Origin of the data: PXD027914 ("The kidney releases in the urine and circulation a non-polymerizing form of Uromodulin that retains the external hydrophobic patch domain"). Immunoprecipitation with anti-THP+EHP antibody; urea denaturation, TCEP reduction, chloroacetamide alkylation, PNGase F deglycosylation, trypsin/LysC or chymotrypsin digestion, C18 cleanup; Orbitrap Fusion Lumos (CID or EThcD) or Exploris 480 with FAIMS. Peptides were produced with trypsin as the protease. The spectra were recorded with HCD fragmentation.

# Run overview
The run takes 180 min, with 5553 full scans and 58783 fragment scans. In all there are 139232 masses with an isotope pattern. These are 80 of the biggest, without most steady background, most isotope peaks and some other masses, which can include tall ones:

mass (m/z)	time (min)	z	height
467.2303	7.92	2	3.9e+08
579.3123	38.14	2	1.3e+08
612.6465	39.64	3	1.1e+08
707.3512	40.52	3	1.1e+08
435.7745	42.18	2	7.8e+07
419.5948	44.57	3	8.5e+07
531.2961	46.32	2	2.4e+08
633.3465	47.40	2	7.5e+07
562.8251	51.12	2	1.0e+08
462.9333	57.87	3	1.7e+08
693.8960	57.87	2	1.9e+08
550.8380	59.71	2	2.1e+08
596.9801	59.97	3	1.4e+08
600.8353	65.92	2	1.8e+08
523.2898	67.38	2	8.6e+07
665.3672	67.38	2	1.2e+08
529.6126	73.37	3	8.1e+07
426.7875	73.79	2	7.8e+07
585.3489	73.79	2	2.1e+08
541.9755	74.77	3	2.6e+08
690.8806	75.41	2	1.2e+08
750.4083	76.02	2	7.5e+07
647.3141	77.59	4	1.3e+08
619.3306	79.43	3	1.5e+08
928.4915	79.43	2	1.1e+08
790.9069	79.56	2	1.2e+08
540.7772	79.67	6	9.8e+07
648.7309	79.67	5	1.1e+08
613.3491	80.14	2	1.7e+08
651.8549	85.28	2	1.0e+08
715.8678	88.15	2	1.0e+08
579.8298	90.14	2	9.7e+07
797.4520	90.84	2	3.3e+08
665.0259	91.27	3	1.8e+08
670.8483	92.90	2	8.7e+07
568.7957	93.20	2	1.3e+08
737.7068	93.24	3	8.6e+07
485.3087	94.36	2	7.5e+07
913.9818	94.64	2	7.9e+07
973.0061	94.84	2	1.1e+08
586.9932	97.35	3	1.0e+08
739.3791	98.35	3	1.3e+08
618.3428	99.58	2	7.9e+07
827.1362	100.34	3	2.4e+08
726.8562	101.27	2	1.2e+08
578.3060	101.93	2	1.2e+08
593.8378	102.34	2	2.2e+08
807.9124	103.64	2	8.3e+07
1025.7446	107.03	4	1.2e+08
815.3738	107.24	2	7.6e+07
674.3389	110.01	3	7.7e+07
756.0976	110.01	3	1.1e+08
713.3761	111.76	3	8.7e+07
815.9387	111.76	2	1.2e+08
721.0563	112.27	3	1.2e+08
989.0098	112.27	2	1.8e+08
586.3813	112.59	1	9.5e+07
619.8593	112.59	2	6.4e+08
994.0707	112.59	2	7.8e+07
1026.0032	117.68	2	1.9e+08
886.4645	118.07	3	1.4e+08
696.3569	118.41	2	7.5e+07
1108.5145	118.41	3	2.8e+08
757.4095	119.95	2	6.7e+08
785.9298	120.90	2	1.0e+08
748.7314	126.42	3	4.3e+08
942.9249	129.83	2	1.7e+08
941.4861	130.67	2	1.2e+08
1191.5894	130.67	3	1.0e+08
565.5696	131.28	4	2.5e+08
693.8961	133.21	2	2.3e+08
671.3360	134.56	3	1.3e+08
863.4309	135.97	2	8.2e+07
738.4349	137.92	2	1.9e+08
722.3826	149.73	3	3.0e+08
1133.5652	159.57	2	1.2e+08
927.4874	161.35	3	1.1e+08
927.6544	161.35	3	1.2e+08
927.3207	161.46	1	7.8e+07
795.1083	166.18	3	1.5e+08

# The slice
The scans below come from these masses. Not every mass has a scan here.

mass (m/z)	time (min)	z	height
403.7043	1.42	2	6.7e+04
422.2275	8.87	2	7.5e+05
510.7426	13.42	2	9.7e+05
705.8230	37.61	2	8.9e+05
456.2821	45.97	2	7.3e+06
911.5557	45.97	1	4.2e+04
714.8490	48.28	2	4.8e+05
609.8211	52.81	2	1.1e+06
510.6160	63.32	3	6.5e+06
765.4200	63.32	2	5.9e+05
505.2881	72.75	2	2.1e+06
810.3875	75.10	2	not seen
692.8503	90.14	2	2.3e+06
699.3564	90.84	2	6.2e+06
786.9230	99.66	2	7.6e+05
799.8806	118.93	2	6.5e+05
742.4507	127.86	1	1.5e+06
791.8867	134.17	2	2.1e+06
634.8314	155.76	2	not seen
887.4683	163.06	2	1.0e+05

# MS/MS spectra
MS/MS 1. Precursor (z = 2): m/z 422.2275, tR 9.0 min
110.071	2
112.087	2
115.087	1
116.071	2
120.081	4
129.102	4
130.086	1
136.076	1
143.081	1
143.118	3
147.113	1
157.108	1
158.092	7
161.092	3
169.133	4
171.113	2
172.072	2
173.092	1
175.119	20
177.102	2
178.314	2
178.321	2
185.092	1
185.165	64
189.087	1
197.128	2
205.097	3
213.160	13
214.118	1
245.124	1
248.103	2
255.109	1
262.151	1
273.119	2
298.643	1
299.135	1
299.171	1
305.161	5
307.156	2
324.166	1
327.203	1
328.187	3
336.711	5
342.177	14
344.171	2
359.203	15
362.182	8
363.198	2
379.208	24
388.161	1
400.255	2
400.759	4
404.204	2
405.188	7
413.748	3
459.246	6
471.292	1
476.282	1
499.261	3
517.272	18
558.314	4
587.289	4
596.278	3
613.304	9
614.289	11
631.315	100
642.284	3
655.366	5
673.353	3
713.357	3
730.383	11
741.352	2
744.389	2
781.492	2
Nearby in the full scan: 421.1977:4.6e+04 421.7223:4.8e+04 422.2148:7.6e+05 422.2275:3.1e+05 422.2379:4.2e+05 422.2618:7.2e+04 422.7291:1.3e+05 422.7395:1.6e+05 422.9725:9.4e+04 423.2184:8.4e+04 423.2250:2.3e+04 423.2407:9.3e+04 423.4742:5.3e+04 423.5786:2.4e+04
Peak labels: 110.071: imm(H) | 112.087: imm(R-NH3) | 120.081: imm(F) | 157.108: y_1-H2O | 158.092: y_1-NH3 | 161.092: a_2 | 175.119: y_1 | 189.087: b_2 | 328.187: y_5(2+) | 459.246: y_3 | 558.314: y_4 | 655.366: y_5
Ranked matches: {"TSPVFHR": "40%"}

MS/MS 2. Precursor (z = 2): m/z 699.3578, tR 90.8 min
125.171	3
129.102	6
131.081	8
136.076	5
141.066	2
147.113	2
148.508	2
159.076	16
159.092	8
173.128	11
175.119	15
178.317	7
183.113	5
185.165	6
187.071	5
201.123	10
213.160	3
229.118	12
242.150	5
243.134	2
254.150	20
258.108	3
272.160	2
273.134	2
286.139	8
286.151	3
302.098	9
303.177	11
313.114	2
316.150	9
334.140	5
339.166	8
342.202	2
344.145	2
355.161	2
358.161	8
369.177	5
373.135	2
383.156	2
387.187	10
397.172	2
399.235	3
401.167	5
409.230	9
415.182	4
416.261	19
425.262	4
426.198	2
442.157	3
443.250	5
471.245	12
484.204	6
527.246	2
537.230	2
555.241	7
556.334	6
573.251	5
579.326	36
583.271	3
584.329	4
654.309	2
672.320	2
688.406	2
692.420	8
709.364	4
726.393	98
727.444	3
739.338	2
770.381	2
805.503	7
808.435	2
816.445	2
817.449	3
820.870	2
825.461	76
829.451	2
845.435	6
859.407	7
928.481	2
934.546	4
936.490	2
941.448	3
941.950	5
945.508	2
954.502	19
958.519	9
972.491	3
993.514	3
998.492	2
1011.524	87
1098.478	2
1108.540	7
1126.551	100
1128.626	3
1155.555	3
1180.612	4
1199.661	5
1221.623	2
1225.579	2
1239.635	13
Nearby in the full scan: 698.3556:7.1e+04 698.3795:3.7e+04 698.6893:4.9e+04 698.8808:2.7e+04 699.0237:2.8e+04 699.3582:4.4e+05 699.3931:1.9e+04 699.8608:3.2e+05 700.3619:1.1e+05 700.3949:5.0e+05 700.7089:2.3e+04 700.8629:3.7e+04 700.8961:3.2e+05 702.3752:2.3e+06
Peak labels: 131.081: a_2 | 136.076: imm(Y) | 141.066: b_2-H2O | 159.076: b_2 | 173.128: internal SL-CO | 175.119: y_1 | 183.113: internal SL-H2O | 187.071: internal GE | 201.123: internal SL | 229.118: internal LD | 242.150: internal LQ | 254.150: b_3-H2O | 272.160: b_3 | 286.139: internal LDG | 286.151: y_2-NH3 | 302.098: internal DGE | 303.177: y_2 | 316.150: internal SLD | 369.177: b_4-H2O | 387.187: b_4 | 399.235: y_3-NH3 | 401.167: internal DGEV | 415.182: internal LDGE | 416.261: y_3 | 426.198: b_5-H2O | 555.241: b_6-H2O | 573.251: b_6 | 579.326: y_4 | 654.309: b_7-H2O | 672.320: b_7 | 709.364: y_5-NH3 | 726.393: y_5 | 808.435: y_6-NH3 | 825.461: y_6 | 936.490: y_7-H2O | 954.502: y_7 | 993.514: y_8-H2O | 1011.524: y_8 | 1108.540: y_9-H2O | 1126.551: y_9 | 1221.623: y_10-H2O | 1239.635: y_10
Ranked matches: {"ASLDGEVFYLQR": "99%"}

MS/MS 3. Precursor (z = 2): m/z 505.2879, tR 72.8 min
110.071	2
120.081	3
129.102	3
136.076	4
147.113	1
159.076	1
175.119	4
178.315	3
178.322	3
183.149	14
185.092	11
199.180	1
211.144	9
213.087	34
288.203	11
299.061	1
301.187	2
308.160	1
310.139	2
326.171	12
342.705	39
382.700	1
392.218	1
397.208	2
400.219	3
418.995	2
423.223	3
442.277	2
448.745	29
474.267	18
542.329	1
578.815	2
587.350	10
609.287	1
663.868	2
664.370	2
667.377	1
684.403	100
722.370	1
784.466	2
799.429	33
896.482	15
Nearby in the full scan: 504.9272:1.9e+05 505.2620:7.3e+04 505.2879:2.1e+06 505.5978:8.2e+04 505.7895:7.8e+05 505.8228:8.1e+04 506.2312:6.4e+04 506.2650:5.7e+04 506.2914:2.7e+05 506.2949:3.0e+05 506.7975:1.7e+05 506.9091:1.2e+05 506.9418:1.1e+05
Peak labels: 175.119: y_1 | 183.149: a_2 | 185.092: internal PD-CO | 211.144: b_2 | 213.087: internal PD | 288.203: y_2 | 308.160: b_3-H2O | 310.139: internal PDP | 326.171: b_3 | 342.705: y_6(2+) | 397.208: internal PIGE | 400.219: y_7(2+) | 423.223: b_4 | 448.745: y_8(2+) | 474.267: y_4 | 587.350: y_5 | 609.287: internal PDPIGE | 667.377: y_6-NH3 | 684.403: y_6 | 722.370: b_7 | 799.429: y_7 | 896.482: y_8
Ranked matches: {"LPDPIGEIR": "99%"}

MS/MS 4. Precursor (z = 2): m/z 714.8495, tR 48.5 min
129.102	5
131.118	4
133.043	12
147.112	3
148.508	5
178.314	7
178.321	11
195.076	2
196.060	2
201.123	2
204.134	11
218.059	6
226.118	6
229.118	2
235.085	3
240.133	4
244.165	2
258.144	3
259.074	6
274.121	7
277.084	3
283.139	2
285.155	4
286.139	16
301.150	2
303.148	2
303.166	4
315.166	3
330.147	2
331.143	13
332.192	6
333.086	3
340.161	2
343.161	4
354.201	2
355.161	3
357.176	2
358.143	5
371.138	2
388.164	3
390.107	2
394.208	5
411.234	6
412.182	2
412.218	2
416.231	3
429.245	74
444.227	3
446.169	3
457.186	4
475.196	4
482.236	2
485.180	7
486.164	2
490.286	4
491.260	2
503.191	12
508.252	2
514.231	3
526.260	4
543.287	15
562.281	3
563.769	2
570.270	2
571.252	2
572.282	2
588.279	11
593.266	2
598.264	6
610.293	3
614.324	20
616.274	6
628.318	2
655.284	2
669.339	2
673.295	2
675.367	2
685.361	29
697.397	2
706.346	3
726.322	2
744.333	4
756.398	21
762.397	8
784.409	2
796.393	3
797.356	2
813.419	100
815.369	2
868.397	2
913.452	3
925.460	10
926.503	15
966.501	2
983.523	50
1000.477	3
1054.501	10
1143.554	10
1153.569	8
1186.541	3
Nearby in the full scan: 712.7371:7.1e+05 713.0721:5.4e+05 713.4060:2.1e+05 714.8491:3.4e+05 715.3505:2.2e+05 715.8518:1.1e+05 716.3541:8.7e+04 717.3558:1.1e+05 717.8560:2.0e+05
Peak labels: 129.102: y_1-H2O | 133.043: imm(C(cam)) | 147.112: y_1 | 201.123: internal DL-CO | 204.134: y_2 | 218.059: internal C[Carbamidomethyl]G | 226.118: internal PQ | 229.118: internal DL | 258.144: a_3 | 274.121: internal LC[Carbamidomethyl] | 283.139: internal ANP | 286.139: b_3 | 315.166: y_3-NH3 | 331.143: internal LC[Carbamidomethyl]G | 332.192: y_3 | 340.161: internal NPQ | 388.164: internal C[Carbamidomethyl]GLG | 411.234: y_4-H2O | 412.218: y_4-NH3 | 429.245: y_4 | 444.227: internal LC[Carbamidomethyl]GL | 446.169: b_4 | 475.196: a_5 | 485.180: b_5-H2O | 503.191: b_5 | 526.260: y_5-NH3 | 543.287: y_5 | 563.769: y_12-NH3(2+) | 572.282: y_12(2+) | 588.279: a_6 | 598.264: b_6-H2O | 614.324: y_6 | 616.274: b_6 | 655.284: b_7-H2O | 673.295: b_7 | 685.361: y_7 | 726.322: b_8-H2O | 744.333: b_8 | 756.398: y_8 | 796.393: y_9-NH3 | 797.356: b_9-H2O | 813.419: y_9 | 815.369: b_9 | 868.397: b_10-H2O | 926.503: y_10 | 966.501: y_11-NH3 | 983.523: y_11 | 1143.554: y_12
Ranked matches: {"GDLC[Carbamidomethyl]GLGAAANPQGK": "99%"}

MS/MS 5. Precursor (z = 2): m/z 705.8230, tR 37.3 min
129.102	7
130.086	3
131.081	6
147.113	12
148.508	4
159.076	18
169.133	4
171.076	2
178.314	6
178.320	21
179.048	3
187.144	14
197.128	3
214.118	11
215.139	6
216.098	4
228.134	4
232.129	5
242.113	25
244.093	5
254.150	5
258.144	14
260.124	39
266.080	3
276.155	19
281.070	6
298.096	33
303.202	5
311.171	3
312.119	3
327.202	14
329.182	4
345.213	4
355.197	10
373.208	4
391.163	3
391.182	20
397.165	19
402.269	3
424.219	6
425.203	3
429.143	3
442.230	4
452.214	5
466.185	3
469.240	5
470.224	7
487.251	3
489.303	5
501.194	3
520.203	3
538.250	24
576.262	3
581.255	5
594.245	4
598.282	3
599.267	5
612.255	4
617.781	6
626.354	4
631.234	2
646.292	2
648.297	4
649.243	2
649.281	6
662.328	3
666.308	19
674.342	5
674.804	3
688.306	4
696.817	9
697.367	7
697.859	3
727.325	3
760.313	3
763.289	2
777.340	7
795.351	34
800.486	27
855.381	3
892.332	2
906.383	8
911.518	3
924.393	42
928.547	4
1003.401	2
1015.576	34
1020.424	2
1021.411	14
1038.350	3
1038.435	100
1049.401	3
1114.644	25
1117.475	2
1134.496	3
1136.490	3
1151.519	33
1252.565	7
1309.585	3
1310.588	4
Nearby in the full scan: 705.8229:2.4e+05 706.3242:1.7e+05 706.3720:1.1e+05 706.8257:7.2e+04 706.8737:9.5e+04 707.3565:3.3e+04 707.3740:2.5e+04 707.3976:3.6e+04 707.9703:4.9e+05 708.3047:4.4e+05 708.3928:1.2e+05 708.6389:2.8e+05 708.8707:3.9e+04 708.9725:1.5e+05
Peak labels: 129.102: y_1-H2O | 130.086: y_1-NH3 | 131.081: a_2 | 147.113: y_1 | 159.076: b_2 | 187.144: internal TL-CO | 197.128: internal TL-H2O | 215.139: internal TL | 216.098: internal NE-CO | 228.134: internal LN | 232.129: a_3 | 242.113: b_3-H2O | 244.093: internal NE | 258.144: y_2-H2O | 260.124: b_3 | 276.155: y_2 | 311.171: internal TLN-H2O | 329.182: internal TLN | 345.213: a_4 | 355.197: b_4-H2O | 373.208: b_4 | 391.163: internal QFD | 391.182: y_3 | 469.240: b_5-H2O | 470.224: b_5-NH3 | 487.251: b_5 | 501.194: internal NEEQ | 520.203: internal EQFD | 538.250: y_4 | 576.262: y_9(2+) | 598.282: b_6-H2O | 599.267: b_6-NH3 | 617.781: y_10-H2O(2+) | 646.292: y_11-H2O(2+) | 648.297: y_5-H2O | 649.281: y_5-NH3 | 666.308: y_5 | 696.817: p-H2O(2+) | 727.325: b_7-H2O | 777.340: y_6-H2O | 795.351: y_6 | 855.381: b_8-H2O | 906.383: y_7-H2O | 924.393: y_7 | 1020.424: y_8-H2O | 1021.411: y_8-NH3 | 1038.435: y_8 | 1117.475: b_10-H2O | 1134.496: y_9-NH3 | 1151.519: y_9 | 1252.565: y_10 | 1309.585: y_11 | 1310.588: y_11 M+1
Ranked matches: {"TGTLNEEQFDEK": "99%"}

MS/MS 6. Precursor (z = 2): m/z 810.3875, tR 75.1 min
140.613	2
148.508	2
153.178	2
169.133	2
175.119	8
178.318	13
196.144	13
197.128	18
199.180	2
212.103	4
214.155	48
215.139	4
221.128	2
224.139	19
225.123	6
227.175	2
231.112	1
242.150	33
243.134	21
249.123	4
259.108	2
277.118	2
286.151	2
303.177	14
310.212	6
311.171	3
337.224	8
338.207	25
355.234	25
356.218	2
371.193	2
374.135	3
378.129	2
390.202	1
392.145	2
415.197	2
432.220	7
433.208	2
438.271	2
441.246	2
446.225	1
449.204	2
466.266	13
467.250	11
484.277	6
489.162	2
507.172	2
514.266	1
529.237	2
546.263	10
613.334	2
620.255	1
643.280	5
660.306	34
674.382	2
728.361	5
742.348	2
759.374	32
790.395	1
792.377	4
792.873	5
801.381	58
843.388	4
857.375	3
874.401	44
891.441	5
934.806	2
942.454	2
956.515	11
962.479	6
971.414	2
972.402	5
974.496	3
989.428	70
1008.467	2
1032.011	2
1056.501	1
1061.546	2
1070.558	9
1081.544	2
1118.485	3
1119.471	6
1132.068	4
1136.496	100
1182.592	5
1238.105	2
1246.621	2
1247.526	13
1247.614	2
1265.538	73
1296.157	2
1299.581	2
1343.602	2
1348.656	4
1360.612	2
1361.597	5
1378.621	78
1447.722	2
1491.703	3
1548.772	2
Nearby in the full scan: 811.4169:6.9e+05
Peak labels: 175.119: y_1 | 199.180: internal LL-CO | 214.155: a_2 | 215.139: internal LE-CO | 224.139: b_2-H2O | 225.123: b_2-NH3 | 227.175: internal LL | 242.150: b_2 | 243.134: internal LE | 249.123: internal EF-CO | 259.108: internal EF-H2O | 277.118: internal EF | 286.151: y_2-NH3 | 303.177: y_2 | 337.224: b_3-H2O | 338.207: b_3-NH3 | 355.234: b_3 | 356.218: internal LLE | 374.135: internal EFD-H2O | 378.129: internal FDD | 390.202: internal LEF | 392.145: internal EFD | 415.197: y_3-NH3 | 432.220: y_3 | 466.266: b_4-H2O | 467.250: b_4-NH3 | 484.277: b_4 | 507.172: internal EFDD | 529.237: y_4-NH3 | 546.263: y_4 | 613.334: b_5-H2O | 643.280: y_5-NH3 | 660.306: y_5 | 728.361: b_6-H2O | 742.348: y_6-NH3 | 759.374: y_6 | 801.381: p-H2O(2+) | 843.388: b_7-H2O | 857.375: y_7-NH3 | 874.401: y_7 | 942.454: b_8-H2O | 971.414: y_8-H2O | 972.402: y_8-NH3 | 989.428: y_8 | 1056.501: b_9-H2O | 1118.485: y_9-H2O | 1119.471: y_9-NH3 | 1136.496: y_9 | 1247.526: y_10-H2O | 1265.538: y_10 | 1299.581: b_11-H2O | 1360.612: y_11-H2O | 1361.597: y_11-NH3 | 1378.621: y_11 | 1491.703: y_12
Ranked matches: {"QLLEFDDVNNEQR": "99%"}

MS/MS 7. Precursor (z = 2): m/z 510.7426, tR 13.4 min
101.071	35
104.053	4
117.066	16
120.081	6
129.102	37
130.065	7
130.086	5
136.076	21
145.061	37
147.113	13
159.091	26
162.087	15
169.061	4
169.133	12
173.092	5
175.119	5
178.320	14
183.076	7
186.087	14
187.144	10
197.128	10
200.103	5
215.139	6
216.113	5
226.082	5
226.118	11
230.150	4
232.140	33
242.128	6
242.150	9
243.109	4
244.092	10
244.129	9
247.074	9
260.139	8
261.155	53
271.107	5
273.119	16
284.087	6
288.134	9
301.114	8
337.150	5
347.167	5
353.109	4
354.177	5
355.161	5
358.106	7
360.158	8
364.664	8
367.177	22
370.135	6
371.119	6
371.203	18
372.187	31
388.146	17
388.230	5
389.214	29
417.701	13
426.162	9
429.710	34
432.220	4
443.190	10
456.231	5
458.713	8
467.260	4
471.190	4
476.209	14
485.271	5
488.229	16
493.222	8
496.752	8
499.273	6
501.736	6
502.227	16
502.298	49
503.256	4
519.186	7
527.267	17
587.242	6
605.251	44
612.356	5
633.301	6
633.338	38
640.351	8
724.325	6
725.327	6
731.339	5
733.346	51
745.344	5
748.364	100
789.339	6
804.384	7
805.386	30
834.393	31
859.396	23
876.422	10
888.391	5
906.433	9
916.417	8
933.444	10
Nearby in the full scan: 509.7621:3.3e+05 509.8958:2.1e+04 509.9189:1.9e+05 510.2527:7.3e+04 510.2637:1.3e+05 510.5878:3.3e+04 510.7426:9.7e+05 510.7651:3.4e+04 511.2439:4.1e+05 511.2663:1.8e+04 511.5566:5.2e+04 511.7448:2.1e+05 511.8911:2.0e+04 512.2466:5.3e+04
Peak labels: 101.071: imm(Q) | 104.053: imm(M) | 117.066: a_2 | 129.102: y_1-H2O | 130.086: y_1-NH3 | 145.061: b_2 | 147.113: y_1 | 186.087: internal GQ | 242.150: internal LQ | 243.109: internal QN | 244.092: internal QD | 244.129: y_2-NH3 | 247.074: internal DM | 261.155: y_2 | 273.119: b_3 | 301.114: internal GQD | 360.158: internal DML | 370.135: b_4-H2O | 371.119: b_4-NH3 | 371.203: y_3-H2O | 372.187: y_3-NH3 | 388.146: b_4 | 389.214: y_3 | 429.710: y_7-H2O(2+) | 458.713: y_8-NH3(2+) | 485.271: y_4-NH3 | 501.736: p-H2O(2+) | 502.227: p-NH3(2+) | 502.298: y_4 | 519.186: b_5 | 633.338: y_5 | 731.339: y_6-NH3 | 748.364: y_6 | 859.396: y_7-NH3 | 876.422: y_7 | 916.417: y_8-NH3 | 933.444: y_8
Ranked matches: {"SGQDMLQNK": "99%"}
Probable co-eluting peptide: LTATEDAAAR, 2+, precursor 509.76. Ions: 175.119: y_1 | 215.139: b_2 | 388.230: y_4 | 503.256: y_5 | 733.346: y_7 | 804.384: y_8

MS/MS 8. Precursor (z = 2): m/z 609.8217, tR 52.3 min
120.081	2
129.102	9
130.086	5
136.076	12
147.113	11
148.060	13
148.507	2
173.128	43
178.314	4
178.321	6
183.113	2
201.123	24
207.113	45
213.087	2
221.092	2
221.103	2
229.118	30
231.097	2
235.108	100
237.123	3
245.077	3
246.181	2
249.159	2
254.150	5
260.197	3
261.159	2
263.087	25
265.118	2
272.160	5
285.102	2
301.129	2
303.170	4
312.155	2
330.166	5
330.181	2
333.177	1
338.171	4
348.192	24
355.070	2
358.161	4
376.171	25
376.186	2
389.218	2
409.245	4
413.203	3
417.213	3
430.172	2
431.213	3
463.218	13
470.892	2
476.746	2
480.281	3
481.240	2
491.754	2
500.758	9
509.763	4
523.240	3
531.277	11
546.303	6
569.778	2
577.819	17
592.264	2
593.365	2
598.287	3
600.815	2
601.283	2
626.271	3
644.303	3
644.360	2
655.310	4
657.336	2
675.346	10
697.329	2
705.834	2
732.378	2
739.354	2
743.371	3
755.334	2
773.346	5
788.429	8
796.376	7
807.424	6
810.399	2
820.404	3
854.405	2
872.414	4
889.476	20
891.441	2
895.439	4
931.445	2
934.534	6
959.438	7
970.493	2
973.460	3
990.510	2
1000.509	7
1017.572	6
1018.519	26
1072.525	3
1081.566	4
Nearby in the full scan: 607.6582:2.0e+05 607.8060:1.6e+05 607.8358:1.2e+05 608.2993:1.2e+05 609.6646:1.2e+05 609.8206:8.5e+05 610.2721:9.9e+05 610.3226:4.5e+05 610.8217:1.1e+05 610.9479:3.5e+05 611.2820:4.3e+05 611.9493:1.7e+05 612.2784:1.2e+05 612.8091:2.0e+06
Peak labels: 129.102: y_1-H2O | 130.086: y_1-NH3 | 136.076: imm(Y) | 147.113: y_1 | 173.128: a_2 | 183.113: b_2-H2O | 201.123: b_2 | 246.181: y_2 | 312.155: b_3-H2O | 330.166: b_3 | 409.245: y_3 | 413.203: b_4-H2O | 430.172: internal EHY | 431.213: b_4 | 481.240: internal TIEH | 500.758: y_8-H2O(2+) | 509.763: y_8(2+) | 546.303: y_4 | 600.815: p-H2O(2+) | 657.336: y_5-H2O | 675.346: y_5 | 788.429: y_6 | 810.399: b_7 | 889.476: y_7 | 973.460: b_8 | 1000.509: y_8-H2O | 1018.519: y_8 | 1072.525: b_9
Ranked matches: {"SLETIEHYVK": "99%"}

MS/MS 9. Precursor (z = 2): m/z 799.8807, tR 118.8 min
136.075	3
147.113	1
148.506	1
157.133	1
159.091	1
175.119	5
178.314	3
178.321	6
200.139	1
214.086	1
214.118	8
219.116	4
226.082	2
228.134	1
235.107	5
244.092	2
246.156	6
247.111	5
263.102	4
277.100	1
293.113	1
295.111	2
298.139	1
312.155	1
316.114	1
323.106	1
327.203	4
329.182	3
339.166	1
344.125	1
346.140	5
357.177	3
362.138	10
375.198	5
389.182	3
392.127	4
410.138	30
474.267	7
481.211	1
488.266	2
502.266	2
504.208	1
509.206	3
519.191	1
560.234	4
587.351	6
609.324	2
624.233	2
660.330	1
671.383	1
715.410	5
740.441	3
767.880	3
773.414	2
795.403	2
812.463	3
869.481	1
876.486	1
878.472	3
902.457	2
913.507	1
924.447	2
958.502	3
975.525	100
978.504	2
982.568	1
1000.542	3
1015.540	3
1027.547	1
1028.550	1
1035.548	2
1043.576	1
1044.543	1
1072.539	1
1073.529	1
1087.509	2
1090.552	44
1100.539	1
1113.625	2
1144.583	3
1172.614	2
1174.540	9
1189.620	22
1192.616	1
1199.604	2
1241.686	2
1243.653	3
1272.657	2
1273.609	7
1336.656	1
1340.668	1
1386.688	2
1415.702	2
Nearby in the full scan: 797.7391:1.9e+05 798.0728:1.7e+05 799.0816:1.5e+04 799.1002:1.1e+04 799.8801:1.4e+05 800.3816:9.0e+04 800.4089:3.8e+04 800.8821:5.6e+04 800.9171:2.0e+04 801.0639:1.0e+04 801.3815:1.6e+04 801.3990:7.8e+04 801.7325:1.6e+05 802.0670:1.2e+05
Peak labels: 136.075: imm(Y) | 175.119: y_1 | 219.116: internal M[Oxidation]V-CO | 235.107: a_2 | 246.156: y_2 | 247.111: internal M[Oxidation]V | 263.102: b_2 | 295.111: internal FM[Oxidation] | 312.155: internal VDP | 346.140: b_3-CH4SO | 362.138: internal M[Oxidation]VD | 375.198: y_3 | 389.182: internal PYQ | 392.127: b_3-H2O | 410.138: b_3 | 474.267: y_4 | 481.211: a_4 | 488.266: y_8(2+) | 502.266: internal PYQI | 504.208: internal DPYQ | 509.206: b_4 | 560.234: b_5-CH4SO | 587.351: y_5 | 624.233: b_5 | 715.410: y_6 | 767.880: p-CH4SO(2+) | 878.472: y_7 | 958.502: y_8-NH3 | 975.525: y_8 | 1072.539: y_9-H2O | 1073.529: y_9-NH3 | 1090.552: y_9 | 1189.620: y_10 | 1272.657: y_11-CH4SO | 1336.656: y_11
Ranked matches: {"DFM[Oxidation]VDPYQIVEAR": "99%"}
Probable co-eluting peptide: VNIVSYEWGEYIK, 2+, precursor 800.41. Ions: 147.113: y_1 | 214.118: b_2 | 327.203: b_3 | 609.324: y_5 | 795.403: y_6 | 924.447: y_7 | 1087.509: y_8 | 1174.540: y_9 | 1273.609: y_10 | 1386.688: y_11

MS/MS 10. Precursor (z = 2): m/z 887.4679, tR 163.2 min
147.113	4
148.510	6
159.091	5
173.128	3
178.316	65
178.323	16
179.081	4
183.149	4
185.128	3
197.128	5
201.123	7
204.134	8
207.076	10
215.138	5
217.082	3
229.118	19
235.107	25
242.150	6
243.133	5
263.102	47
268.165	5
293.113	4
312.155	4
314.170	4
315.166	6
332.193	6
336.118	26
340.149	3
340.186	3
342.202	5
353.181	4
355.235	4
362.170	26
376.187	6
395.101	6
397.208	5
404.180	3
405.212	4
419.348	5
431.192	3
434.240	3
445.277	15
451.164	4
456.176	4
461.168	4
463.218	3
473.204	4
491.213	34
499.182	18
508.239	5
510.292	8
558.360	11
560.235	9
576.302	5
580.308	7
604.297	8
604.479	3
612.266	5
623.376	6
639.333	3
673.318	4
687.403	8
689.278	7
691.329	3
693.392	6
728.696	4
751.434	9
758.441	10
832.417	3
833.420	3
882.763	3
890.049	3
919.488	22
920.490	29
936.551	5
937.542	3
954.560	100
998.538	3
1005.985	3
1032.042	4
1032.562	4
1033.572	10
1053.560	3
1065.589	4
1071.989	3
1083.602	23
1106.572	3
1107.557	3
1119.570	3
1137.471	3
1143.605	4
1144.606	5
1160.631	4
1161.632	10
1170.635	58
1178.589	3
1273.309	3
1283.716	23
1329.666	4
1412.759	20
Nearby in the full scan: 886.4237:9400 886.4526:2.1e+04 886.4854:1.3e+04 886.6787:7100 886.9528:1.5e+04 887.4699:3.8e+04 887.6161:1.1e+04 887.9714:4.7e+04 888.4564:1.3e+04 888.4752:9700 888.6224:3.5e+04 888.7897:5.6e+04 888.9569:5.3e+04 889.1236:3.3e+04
Peak labels: 147.113: y_1 | 173.128: internal LS-CO | 197.128: internal PV | 201.123: internal LS | 204.134: y_2 | 215.138: internal EL-CO | 217.082: internal SE | 229.118: internal VE | 235.107: a_2 | 242.150: internal LQ | 243.133: internal EL | 263.102: b_2 | 268.165: internal PVA | 314.170: internal AEL | 315.166: y_3-NH3 | 332.193: y_3 | 342.202: internal VEL | 355.235: internal LLQ | 362.170: b_3 | 376.187: internal FVE | 397.208: internal EPVA | 445.277: y_4 | 463.218: a_4 | 473.204: b_4-H2O | 491.213: b_4 | 510.292: internal PVAEL | 558.360: y_5 | 576.302: a_5 | 604.297: b_5 | 623.376: internal PVAELL | 673.318: b_6-H2O | 687.403: y_6 | 691.329: b_6 | 758.441: y_7 | 936.551: y_9-H2O | 937.542: y_9-NH3 | 954.560: y_9 | 1065.589: y_10-H2O | 1083.602: y_10 | 1170.635: y_11 | 1283.716: y_12 | 1329.666: b_12 | 1412.759: y_13
Ranked matches: {"DFVELSEPVAELLQGK": "99%"}

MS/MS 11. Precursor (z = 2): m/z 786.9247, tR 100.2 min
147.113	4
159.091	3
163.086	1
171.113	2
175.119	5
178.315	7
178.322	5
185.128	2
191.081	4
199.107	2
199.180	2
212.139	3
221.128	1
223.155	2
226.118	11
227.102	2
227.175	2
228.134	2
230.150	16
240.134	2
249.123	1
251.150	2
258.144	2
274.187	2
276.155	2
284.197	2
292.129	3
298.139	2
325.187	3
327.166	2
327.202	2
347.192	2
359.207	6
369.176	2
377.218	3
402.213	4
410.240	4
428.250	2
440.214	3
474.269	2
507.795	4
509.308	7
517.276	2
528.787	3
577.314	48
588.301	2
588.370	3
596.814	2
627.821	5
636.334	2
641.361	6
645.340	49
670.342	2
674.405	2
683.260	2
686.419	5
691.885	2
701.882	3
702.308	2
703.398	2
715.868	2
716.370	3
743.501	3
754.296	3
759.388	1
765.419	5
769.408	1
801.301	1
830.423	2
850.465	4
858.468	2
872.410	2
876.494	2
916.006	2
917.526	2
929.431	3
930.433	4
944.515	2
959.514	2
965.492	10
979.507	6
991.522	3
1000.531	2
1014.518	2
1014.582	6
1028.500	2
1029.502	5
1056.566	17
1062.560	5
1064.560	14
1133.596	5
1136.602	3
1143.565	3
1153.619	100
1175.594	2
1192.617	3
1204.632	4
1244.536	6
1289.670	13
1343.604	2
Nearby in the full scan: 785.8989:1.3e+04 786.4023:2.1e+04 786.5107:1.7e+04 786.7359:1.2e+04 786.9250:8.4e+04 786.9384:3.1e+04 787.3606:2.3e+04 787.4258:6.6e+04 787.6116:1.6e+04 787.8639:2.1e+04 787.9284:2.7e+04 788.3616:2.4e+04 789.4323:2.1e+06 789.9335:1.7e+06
Peak labels: 163.086: a_1 | 175.119: y_1 | 191.081: b_1 | 284.197: internal VLA | 292.129: b_2 | 327.202: internal TKP | 402.213: b_3-H2O | 474.269: y_4 | 517.276: b_4 | 528.787: y_10(2+) | 577.314: y_11(2+) | 641.361: y_12(2+) | 686.419: y_6 | 691.885: y_13(2+) | 858.468: y_8 | 959.514: y_9 | 1056.566: y_10 | 1136.602: y_11-NH3 | 1153.619: y_11
Ranked matches: {"[Carbamyl]-FTKPPTGDVLAIDR": "85%"}

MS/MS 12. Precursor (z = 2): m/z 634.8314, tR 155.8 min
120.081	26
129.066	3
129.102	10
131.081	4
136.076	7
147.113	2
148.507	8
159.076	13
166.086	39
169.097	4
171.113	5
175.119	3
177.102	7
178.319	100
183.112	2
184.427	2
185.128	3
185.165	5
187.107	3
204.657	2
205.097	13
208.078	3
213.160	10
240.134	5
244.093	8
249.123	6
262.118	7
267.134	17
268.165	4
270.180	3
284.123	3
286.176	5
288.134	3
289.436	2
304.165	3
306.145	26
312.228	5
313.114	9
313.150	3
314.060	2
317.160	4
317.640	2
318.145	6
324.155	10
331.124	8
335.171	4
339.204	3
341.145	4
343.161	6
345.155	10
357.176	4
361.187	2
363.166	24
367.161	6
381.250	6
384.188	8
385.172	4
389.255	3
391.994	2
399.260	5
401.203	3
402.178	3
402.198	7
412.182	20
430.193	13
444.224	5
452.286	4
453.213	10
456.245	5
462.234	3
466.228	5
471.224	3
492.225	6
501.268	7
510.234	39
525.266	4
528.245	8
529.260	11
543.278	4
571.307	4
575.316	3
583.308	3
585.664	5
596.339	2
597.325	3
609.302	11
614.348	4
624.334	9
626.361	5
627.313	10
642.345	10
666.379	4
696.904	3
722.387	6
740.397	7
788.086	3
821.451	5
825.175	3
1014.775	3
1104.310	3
Peak labels: 120.081: imm(F) | 129.066: b_2 | 131.081: internal GT-CO | 159.076: internal GT | 166.086: y_1 | 169.097: internal SV-H2O | 177.102: internal GF-CO | 185.165: internal VL-CO | 187.107: internal SV | 205.097: internal GF | 213.160: internal VL | 244.093: b_3 | 249.123: y_2-H2O | 262.118: internal GFG | 267.134: y_2 | 268.165: internal SVV-H2O | 270.180: internal LVG | 286.176: internal SVV | 304.165: internal VGF | 306.145: y_3-H2O | 312.228: internal VVL | 313.114: b_4-H2O | 324.155: y_3 | 331.124: b_4 | 361.187: internal VGFG | 363.166: internal GFGT | 399.260: internal SVVL | 401.203: internal DSVV | 402.198: a_5 | 412.182: b_5-H2O | 430.193: b_5 | 453.213: y_4-H2O | 471.224: y_4 | 501.268: a_6 | 510.234: y_5-H2O | 528.245: y_5 | 529.260: b_6 | 609.302: y_6-H2O | 614.348: a_7 | 624.334: b_7-H2O | 627.313: y_6 | 642.345: b_7 | 722.387: y_7-H2O | 740.397: y_7 | 821.451: y_8-H2O
Ranked matches: {"AGDSVVLVGFGTF": "99%"}

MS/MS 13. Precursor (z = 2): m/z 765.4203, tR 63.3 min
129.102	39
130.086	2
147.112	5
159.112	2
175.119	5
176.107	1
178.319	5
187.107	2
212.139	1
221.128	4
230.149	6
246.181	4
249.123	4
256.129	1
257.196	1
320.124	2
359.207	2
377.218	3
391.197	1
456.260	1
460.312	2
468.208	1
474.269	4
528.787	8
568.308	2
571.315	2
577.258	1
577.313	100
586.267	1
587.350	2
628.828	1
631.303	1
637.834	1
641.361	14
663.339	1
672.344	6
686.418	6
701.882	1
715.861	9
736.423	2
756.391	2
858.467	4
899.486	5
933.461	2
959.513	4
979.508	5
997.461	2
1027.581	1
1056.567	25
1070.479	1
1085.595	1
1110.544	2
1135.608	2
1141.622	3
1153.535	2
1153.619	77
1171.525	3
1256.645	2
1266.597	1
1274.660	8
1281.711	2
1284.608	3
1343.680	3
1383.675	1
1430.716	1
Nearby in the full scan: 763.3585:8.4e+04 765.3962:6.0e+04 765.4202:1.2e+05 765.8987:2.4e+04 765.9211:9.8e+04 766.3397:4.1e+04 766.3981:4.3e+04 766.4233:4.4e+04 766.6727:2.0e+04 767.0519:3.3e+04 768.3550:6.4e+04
Relative to scan 11, this peptide measures about 43.01 Da lighter. Shared peaks include scan 11's y_1, y_6, y_8, y_9, y_11, y_11(2+) and y_12(2+). Shifted by that mass: scan 11's b_2 to 249.123, b_4 to 474.269.
Peak labels: 175.119: y_1 | 212.139: internal TK-H2O | 221.128: a_2 | 230.149: internal TK | 249.123: b_2 | 256.129: internal PTG | 359.207: b_3-H2O | 377.218: b_3 | 456.260: b_4-H2O | 468.208: internal PPTGD | 474.269: b_4 | 528.787: b_10(2+) | 568.308: y_11-H2O(2+) | 577.313: y_11(2+) | 587.350: y_5 | 641.361: y_12(2+) | 686.418: y_6 | 858.467: y_8 | 959.513: y_9 | 1056.567: b_10 | 1135.608: y_11-H2O | 1153.619: y_11 | 1281.711: y_12
Ranked matches: {"FTKPPTGDVLAIDR": "99%"}
Probable co-eluting peptide: VSSDGGKYFETLVK, 2+, precursor 765.40. Ions: 147.112: y_1 | 187.107: b_2 | 246.181: y_2 | 460.312: y_4 | 631.303: b_7 | 736.423: y_6 | 899.486: y_7 | 1027.581: y_8 | 1070.479: b_10 | 1141.622: y_10 | 1171.525: b_11 | 1256.645: y_11 | 1284.608: b_12 | 1343.680: y_12 | 1383.675: b_13 | 1430.716: y_13

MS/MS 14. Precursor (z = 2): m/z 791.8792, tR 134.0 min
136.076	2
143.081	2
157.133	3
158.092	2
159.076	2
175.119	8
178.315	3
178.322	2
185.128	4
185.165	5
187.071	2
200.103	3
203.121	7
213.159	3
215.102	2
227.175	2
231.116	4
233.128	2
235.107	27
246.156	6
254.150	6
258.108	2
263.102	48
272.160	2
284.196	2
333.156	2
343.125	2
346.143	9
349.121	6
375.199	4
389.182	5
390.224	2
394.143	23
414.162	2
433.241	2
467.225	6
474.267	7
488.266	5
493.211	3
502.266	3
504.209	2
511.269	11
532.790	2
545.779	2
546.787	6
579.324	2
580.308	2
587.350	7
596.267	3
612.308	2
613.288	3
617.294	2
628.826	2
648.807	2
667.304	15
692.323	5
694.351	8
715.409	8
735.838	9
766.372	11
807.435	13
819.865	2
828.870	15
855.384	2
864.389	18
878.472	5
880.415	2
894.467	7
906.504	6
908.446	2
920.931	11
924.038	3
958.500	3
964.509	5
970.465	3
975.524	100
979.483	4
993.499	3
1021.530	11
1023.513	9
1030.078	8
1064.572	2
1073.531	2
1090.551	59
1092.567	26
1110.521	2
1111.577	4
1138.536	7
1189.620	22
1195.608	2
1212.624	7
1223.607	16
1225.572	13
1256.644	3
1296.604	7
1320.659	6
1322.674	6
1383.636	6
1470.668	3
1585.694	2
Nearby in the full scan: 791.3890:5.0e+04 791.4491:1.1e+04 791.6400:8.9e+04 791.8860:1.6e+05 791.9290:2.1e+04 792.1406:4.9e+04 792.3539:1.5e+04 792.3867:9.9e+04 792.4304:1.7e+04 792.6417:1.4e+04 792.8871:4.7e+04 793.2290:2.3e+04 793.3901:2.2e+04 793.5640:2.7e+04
Against scan 9, this peptide measures about 16.00 Da lighter. Recurring here: that scan's y_4, y_5, y_6, y_7, y_8, y_8(2+), y_9 and y_10. Moved by the same mass: that scan's b_3 to 394.143, b_4 to 493.211, y_11 to 1320.659.
Peak labels: 136.076: imm(Y) | 158.092: y_1-NH3 | 175.119: y_1 | 185.165: internal IV-CO | 203.121: internal MV-CO | 213.159: internal IV | 215.102: internal VD | 231.116: internal MV | 235.107: a_2 | 246.156: y_2 | 263.102: b_2 | 346.143: internal MVD | 375.199: y_3 | 389.182: internal PYQ | 394.143: b_3 | 474.267: y_4 | 488.266: y_8(2+) | 493.211: b_4 | 502.266: internal PYQI | 504.209: internal DPYQ | 545.779: y_9(2+) | 587.350: y_5 | 715.409: y_6 | 878.472: y_7 | 958.500: y_8-NH3 | 975.524: y_8 | 1073.531: y_9-NH3 | 1090.551: y_9 | 1189.620: y_10 | 1320.659: y_11
Ranked matches: {"DFMVDPYQIVEAR": "99%"}
Probable co-eluting peptide: LASHGLDLVDAMVIAADSSASDEKVAEYER, 4+, precursor 791.39. Ions: 185.128: b_2 | 272.160: b_3 | 467.225: y_3 | 579.324: b_6 | 596.267: y_4 | 667.304: y_5 | 694.351: b_7 | 766.372: y_6 | 807.435: b_8 | 894.467: y_7 | 906.504: b_9 | 1021.530: b_10 | 1023.513: y_8 | 1092.567: b_11 | 1138.536: y_9 | 1223.607: b_12 | 1225.572: y_10 | 1296.604: y_11 | 1322.674: b_13 | 1383.636: y_12 | 1470.668: y_13 | 1585.694: y_14

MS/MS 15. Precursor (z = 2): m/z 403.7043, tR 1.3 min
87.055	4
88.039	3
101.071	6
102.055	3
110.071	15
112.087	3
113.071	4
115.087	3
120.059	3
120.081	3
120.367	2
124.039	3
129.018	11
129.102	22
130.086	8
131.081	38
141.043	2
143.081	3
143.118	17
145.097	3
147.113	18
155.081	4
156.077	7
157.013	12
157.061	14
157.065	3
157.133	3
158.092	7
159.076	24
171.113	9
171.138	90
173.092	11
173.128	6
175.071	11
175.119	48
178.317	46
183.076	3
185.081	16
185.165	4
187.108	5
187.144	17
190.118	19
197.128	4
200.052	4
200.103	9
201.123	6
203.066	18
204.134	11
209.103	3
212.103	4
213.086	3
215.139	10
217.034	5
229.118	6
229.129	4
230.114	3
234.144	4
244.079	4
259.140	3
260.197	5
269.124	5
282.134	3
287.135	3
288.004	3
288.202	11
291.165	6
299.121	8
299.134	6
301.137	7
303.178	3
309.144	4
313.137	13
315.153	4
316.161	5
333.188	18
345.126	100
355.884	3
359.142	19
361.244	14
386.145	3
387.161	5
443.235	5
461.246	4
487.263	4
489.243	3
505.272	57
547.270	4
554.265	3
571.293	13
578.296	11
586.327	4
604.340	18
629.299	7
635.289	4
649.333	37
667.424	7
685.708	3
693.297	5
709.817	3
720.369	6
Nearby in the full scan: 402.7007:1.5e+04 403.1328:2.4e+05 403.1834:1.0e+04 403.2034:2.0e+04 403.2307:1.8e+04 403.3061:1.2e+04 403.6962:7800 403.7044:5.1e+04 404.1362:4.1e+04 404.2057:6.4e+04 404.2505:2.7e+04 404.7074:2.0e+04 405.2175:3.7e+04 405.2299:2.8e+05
Peak labels: 88.039: imm(D) | 112.087: imm(R-NH3) | 158.092: y_1-NH3 | 175.071: a_2 | 175.119: y_1 | 203.066: b_2 | 259.140: y_2-NH3 | 316.161: y_3-NH3 | 333.188: y_3 | 487.263: y_5-H2O | 505.272: y_5 | 586.327: y_6-H2O | 604.340: y_6
Ranked matches: {"SDVTAGTR": "40%"}

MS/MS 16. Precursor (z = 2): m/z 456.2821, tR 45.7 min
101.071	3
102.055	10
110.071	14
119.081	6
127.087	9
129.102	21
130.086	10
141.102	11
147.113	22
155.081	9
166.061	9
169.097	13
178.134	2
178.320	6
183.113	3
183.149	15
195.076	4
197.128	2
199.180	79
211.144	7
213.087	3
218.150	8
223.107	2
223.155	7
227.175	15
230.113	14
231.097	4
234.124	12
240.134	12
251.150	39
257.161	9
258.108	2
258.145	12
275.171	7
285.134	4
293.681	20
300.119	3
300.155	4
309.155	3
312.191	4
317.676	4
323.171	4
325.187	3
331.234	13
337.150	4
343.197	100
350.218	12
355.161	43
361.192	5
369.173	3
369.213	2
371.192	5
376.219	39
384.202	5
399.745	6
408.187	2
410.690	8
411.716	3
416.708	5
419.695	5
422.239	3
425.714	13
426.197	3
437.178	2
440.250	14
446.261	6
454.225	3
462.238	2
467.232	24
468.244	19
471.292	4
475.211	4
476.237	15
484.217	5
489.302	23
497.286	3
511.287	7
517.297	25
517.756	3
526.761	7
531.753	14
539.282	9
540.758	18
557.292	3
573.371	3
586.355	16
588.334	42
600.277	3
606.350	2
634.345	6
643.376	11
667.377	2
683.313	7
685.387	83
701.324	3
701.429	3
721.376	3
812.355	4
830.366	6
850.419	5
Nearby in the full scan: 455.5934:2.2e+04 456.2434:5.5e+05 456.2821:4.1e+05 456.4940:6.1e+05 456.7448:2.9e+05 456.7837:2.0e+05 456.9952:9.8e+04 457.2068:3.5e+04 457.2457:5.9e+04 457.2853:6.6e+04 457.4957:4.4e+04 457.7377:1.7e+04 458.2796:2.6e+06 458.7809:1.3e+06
Peak labels: 129.102: y_1-H2O | 130.086: y_1-NH3 | 147.113: y_1 | 199.180: a_2 | 218.150: y_2 | 227.175: b_2 | 240.134: internal PAA | 258.108: internal AAD | 300.155: internal ADI | 331.234: y_3 | 343.197: y_7(2+) | 355.161: internal PAAD | 371.192: internal AADI | 446.261: y_4 | 468.244: internal PAADI | 517.297: y_5 | 539.282: internal PAADIA | 588.334: y_6 | 667.377: y_7-H2O | 685.387: y_7
Ranked matches: {"LIPAADIAK": "99%"}
Probable co-eluting peptide: LHVFHSETEVGPITQK, 4+, precursor 456.24. Ions: 251.150: b_2 | 275.171: y_2 | 350.218: b_3 | 376.219: y_3 | 489.302: y_4 | 497.286: b_4 | 586.355: y_5 | 634.345: b_5 | 643.376: y_6 | 721.376: b_6 | 850.419: b_7

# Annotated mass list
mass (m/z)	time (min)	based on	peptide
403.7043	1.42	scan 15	SDVTAGTR (only a guess)
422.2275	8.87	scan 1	TSPVFHR (only a guess)
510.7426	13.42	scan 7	SGQDMLQNK
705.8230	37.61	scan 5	TGTLNEEQFDEK
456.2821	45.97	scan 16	LIPAADIAK
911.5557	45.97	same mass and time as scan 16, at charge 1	LIPAADIAK
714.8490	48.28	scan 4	GDLC[Carbamidomethyl]GLGAAANPQGK
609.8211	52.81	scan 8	SLETIEHYVK
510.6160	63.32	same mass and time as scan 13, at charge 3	FTKPPTGDVLAIDR
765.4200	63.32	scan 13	FTKPPTGDVLAIDR
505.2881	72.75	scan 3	LPDPIGEIR
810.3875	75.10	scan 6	QLLEFDDVNNEQR
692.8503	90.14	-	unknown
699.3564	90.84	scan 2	ASLDGEVFYLQR
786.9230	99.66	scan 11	[Carbamyl]-FTKPPTGDVLAIDR
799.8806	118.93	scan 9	DFM[Oxidation]VDPYQIVEAR
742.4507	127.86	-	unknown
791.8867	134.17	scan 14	DFMVDPYQIVEAR
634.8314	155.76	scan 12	AGDSVVLVGFGTF
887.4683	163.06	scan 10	DFVELSEPVAELLQGK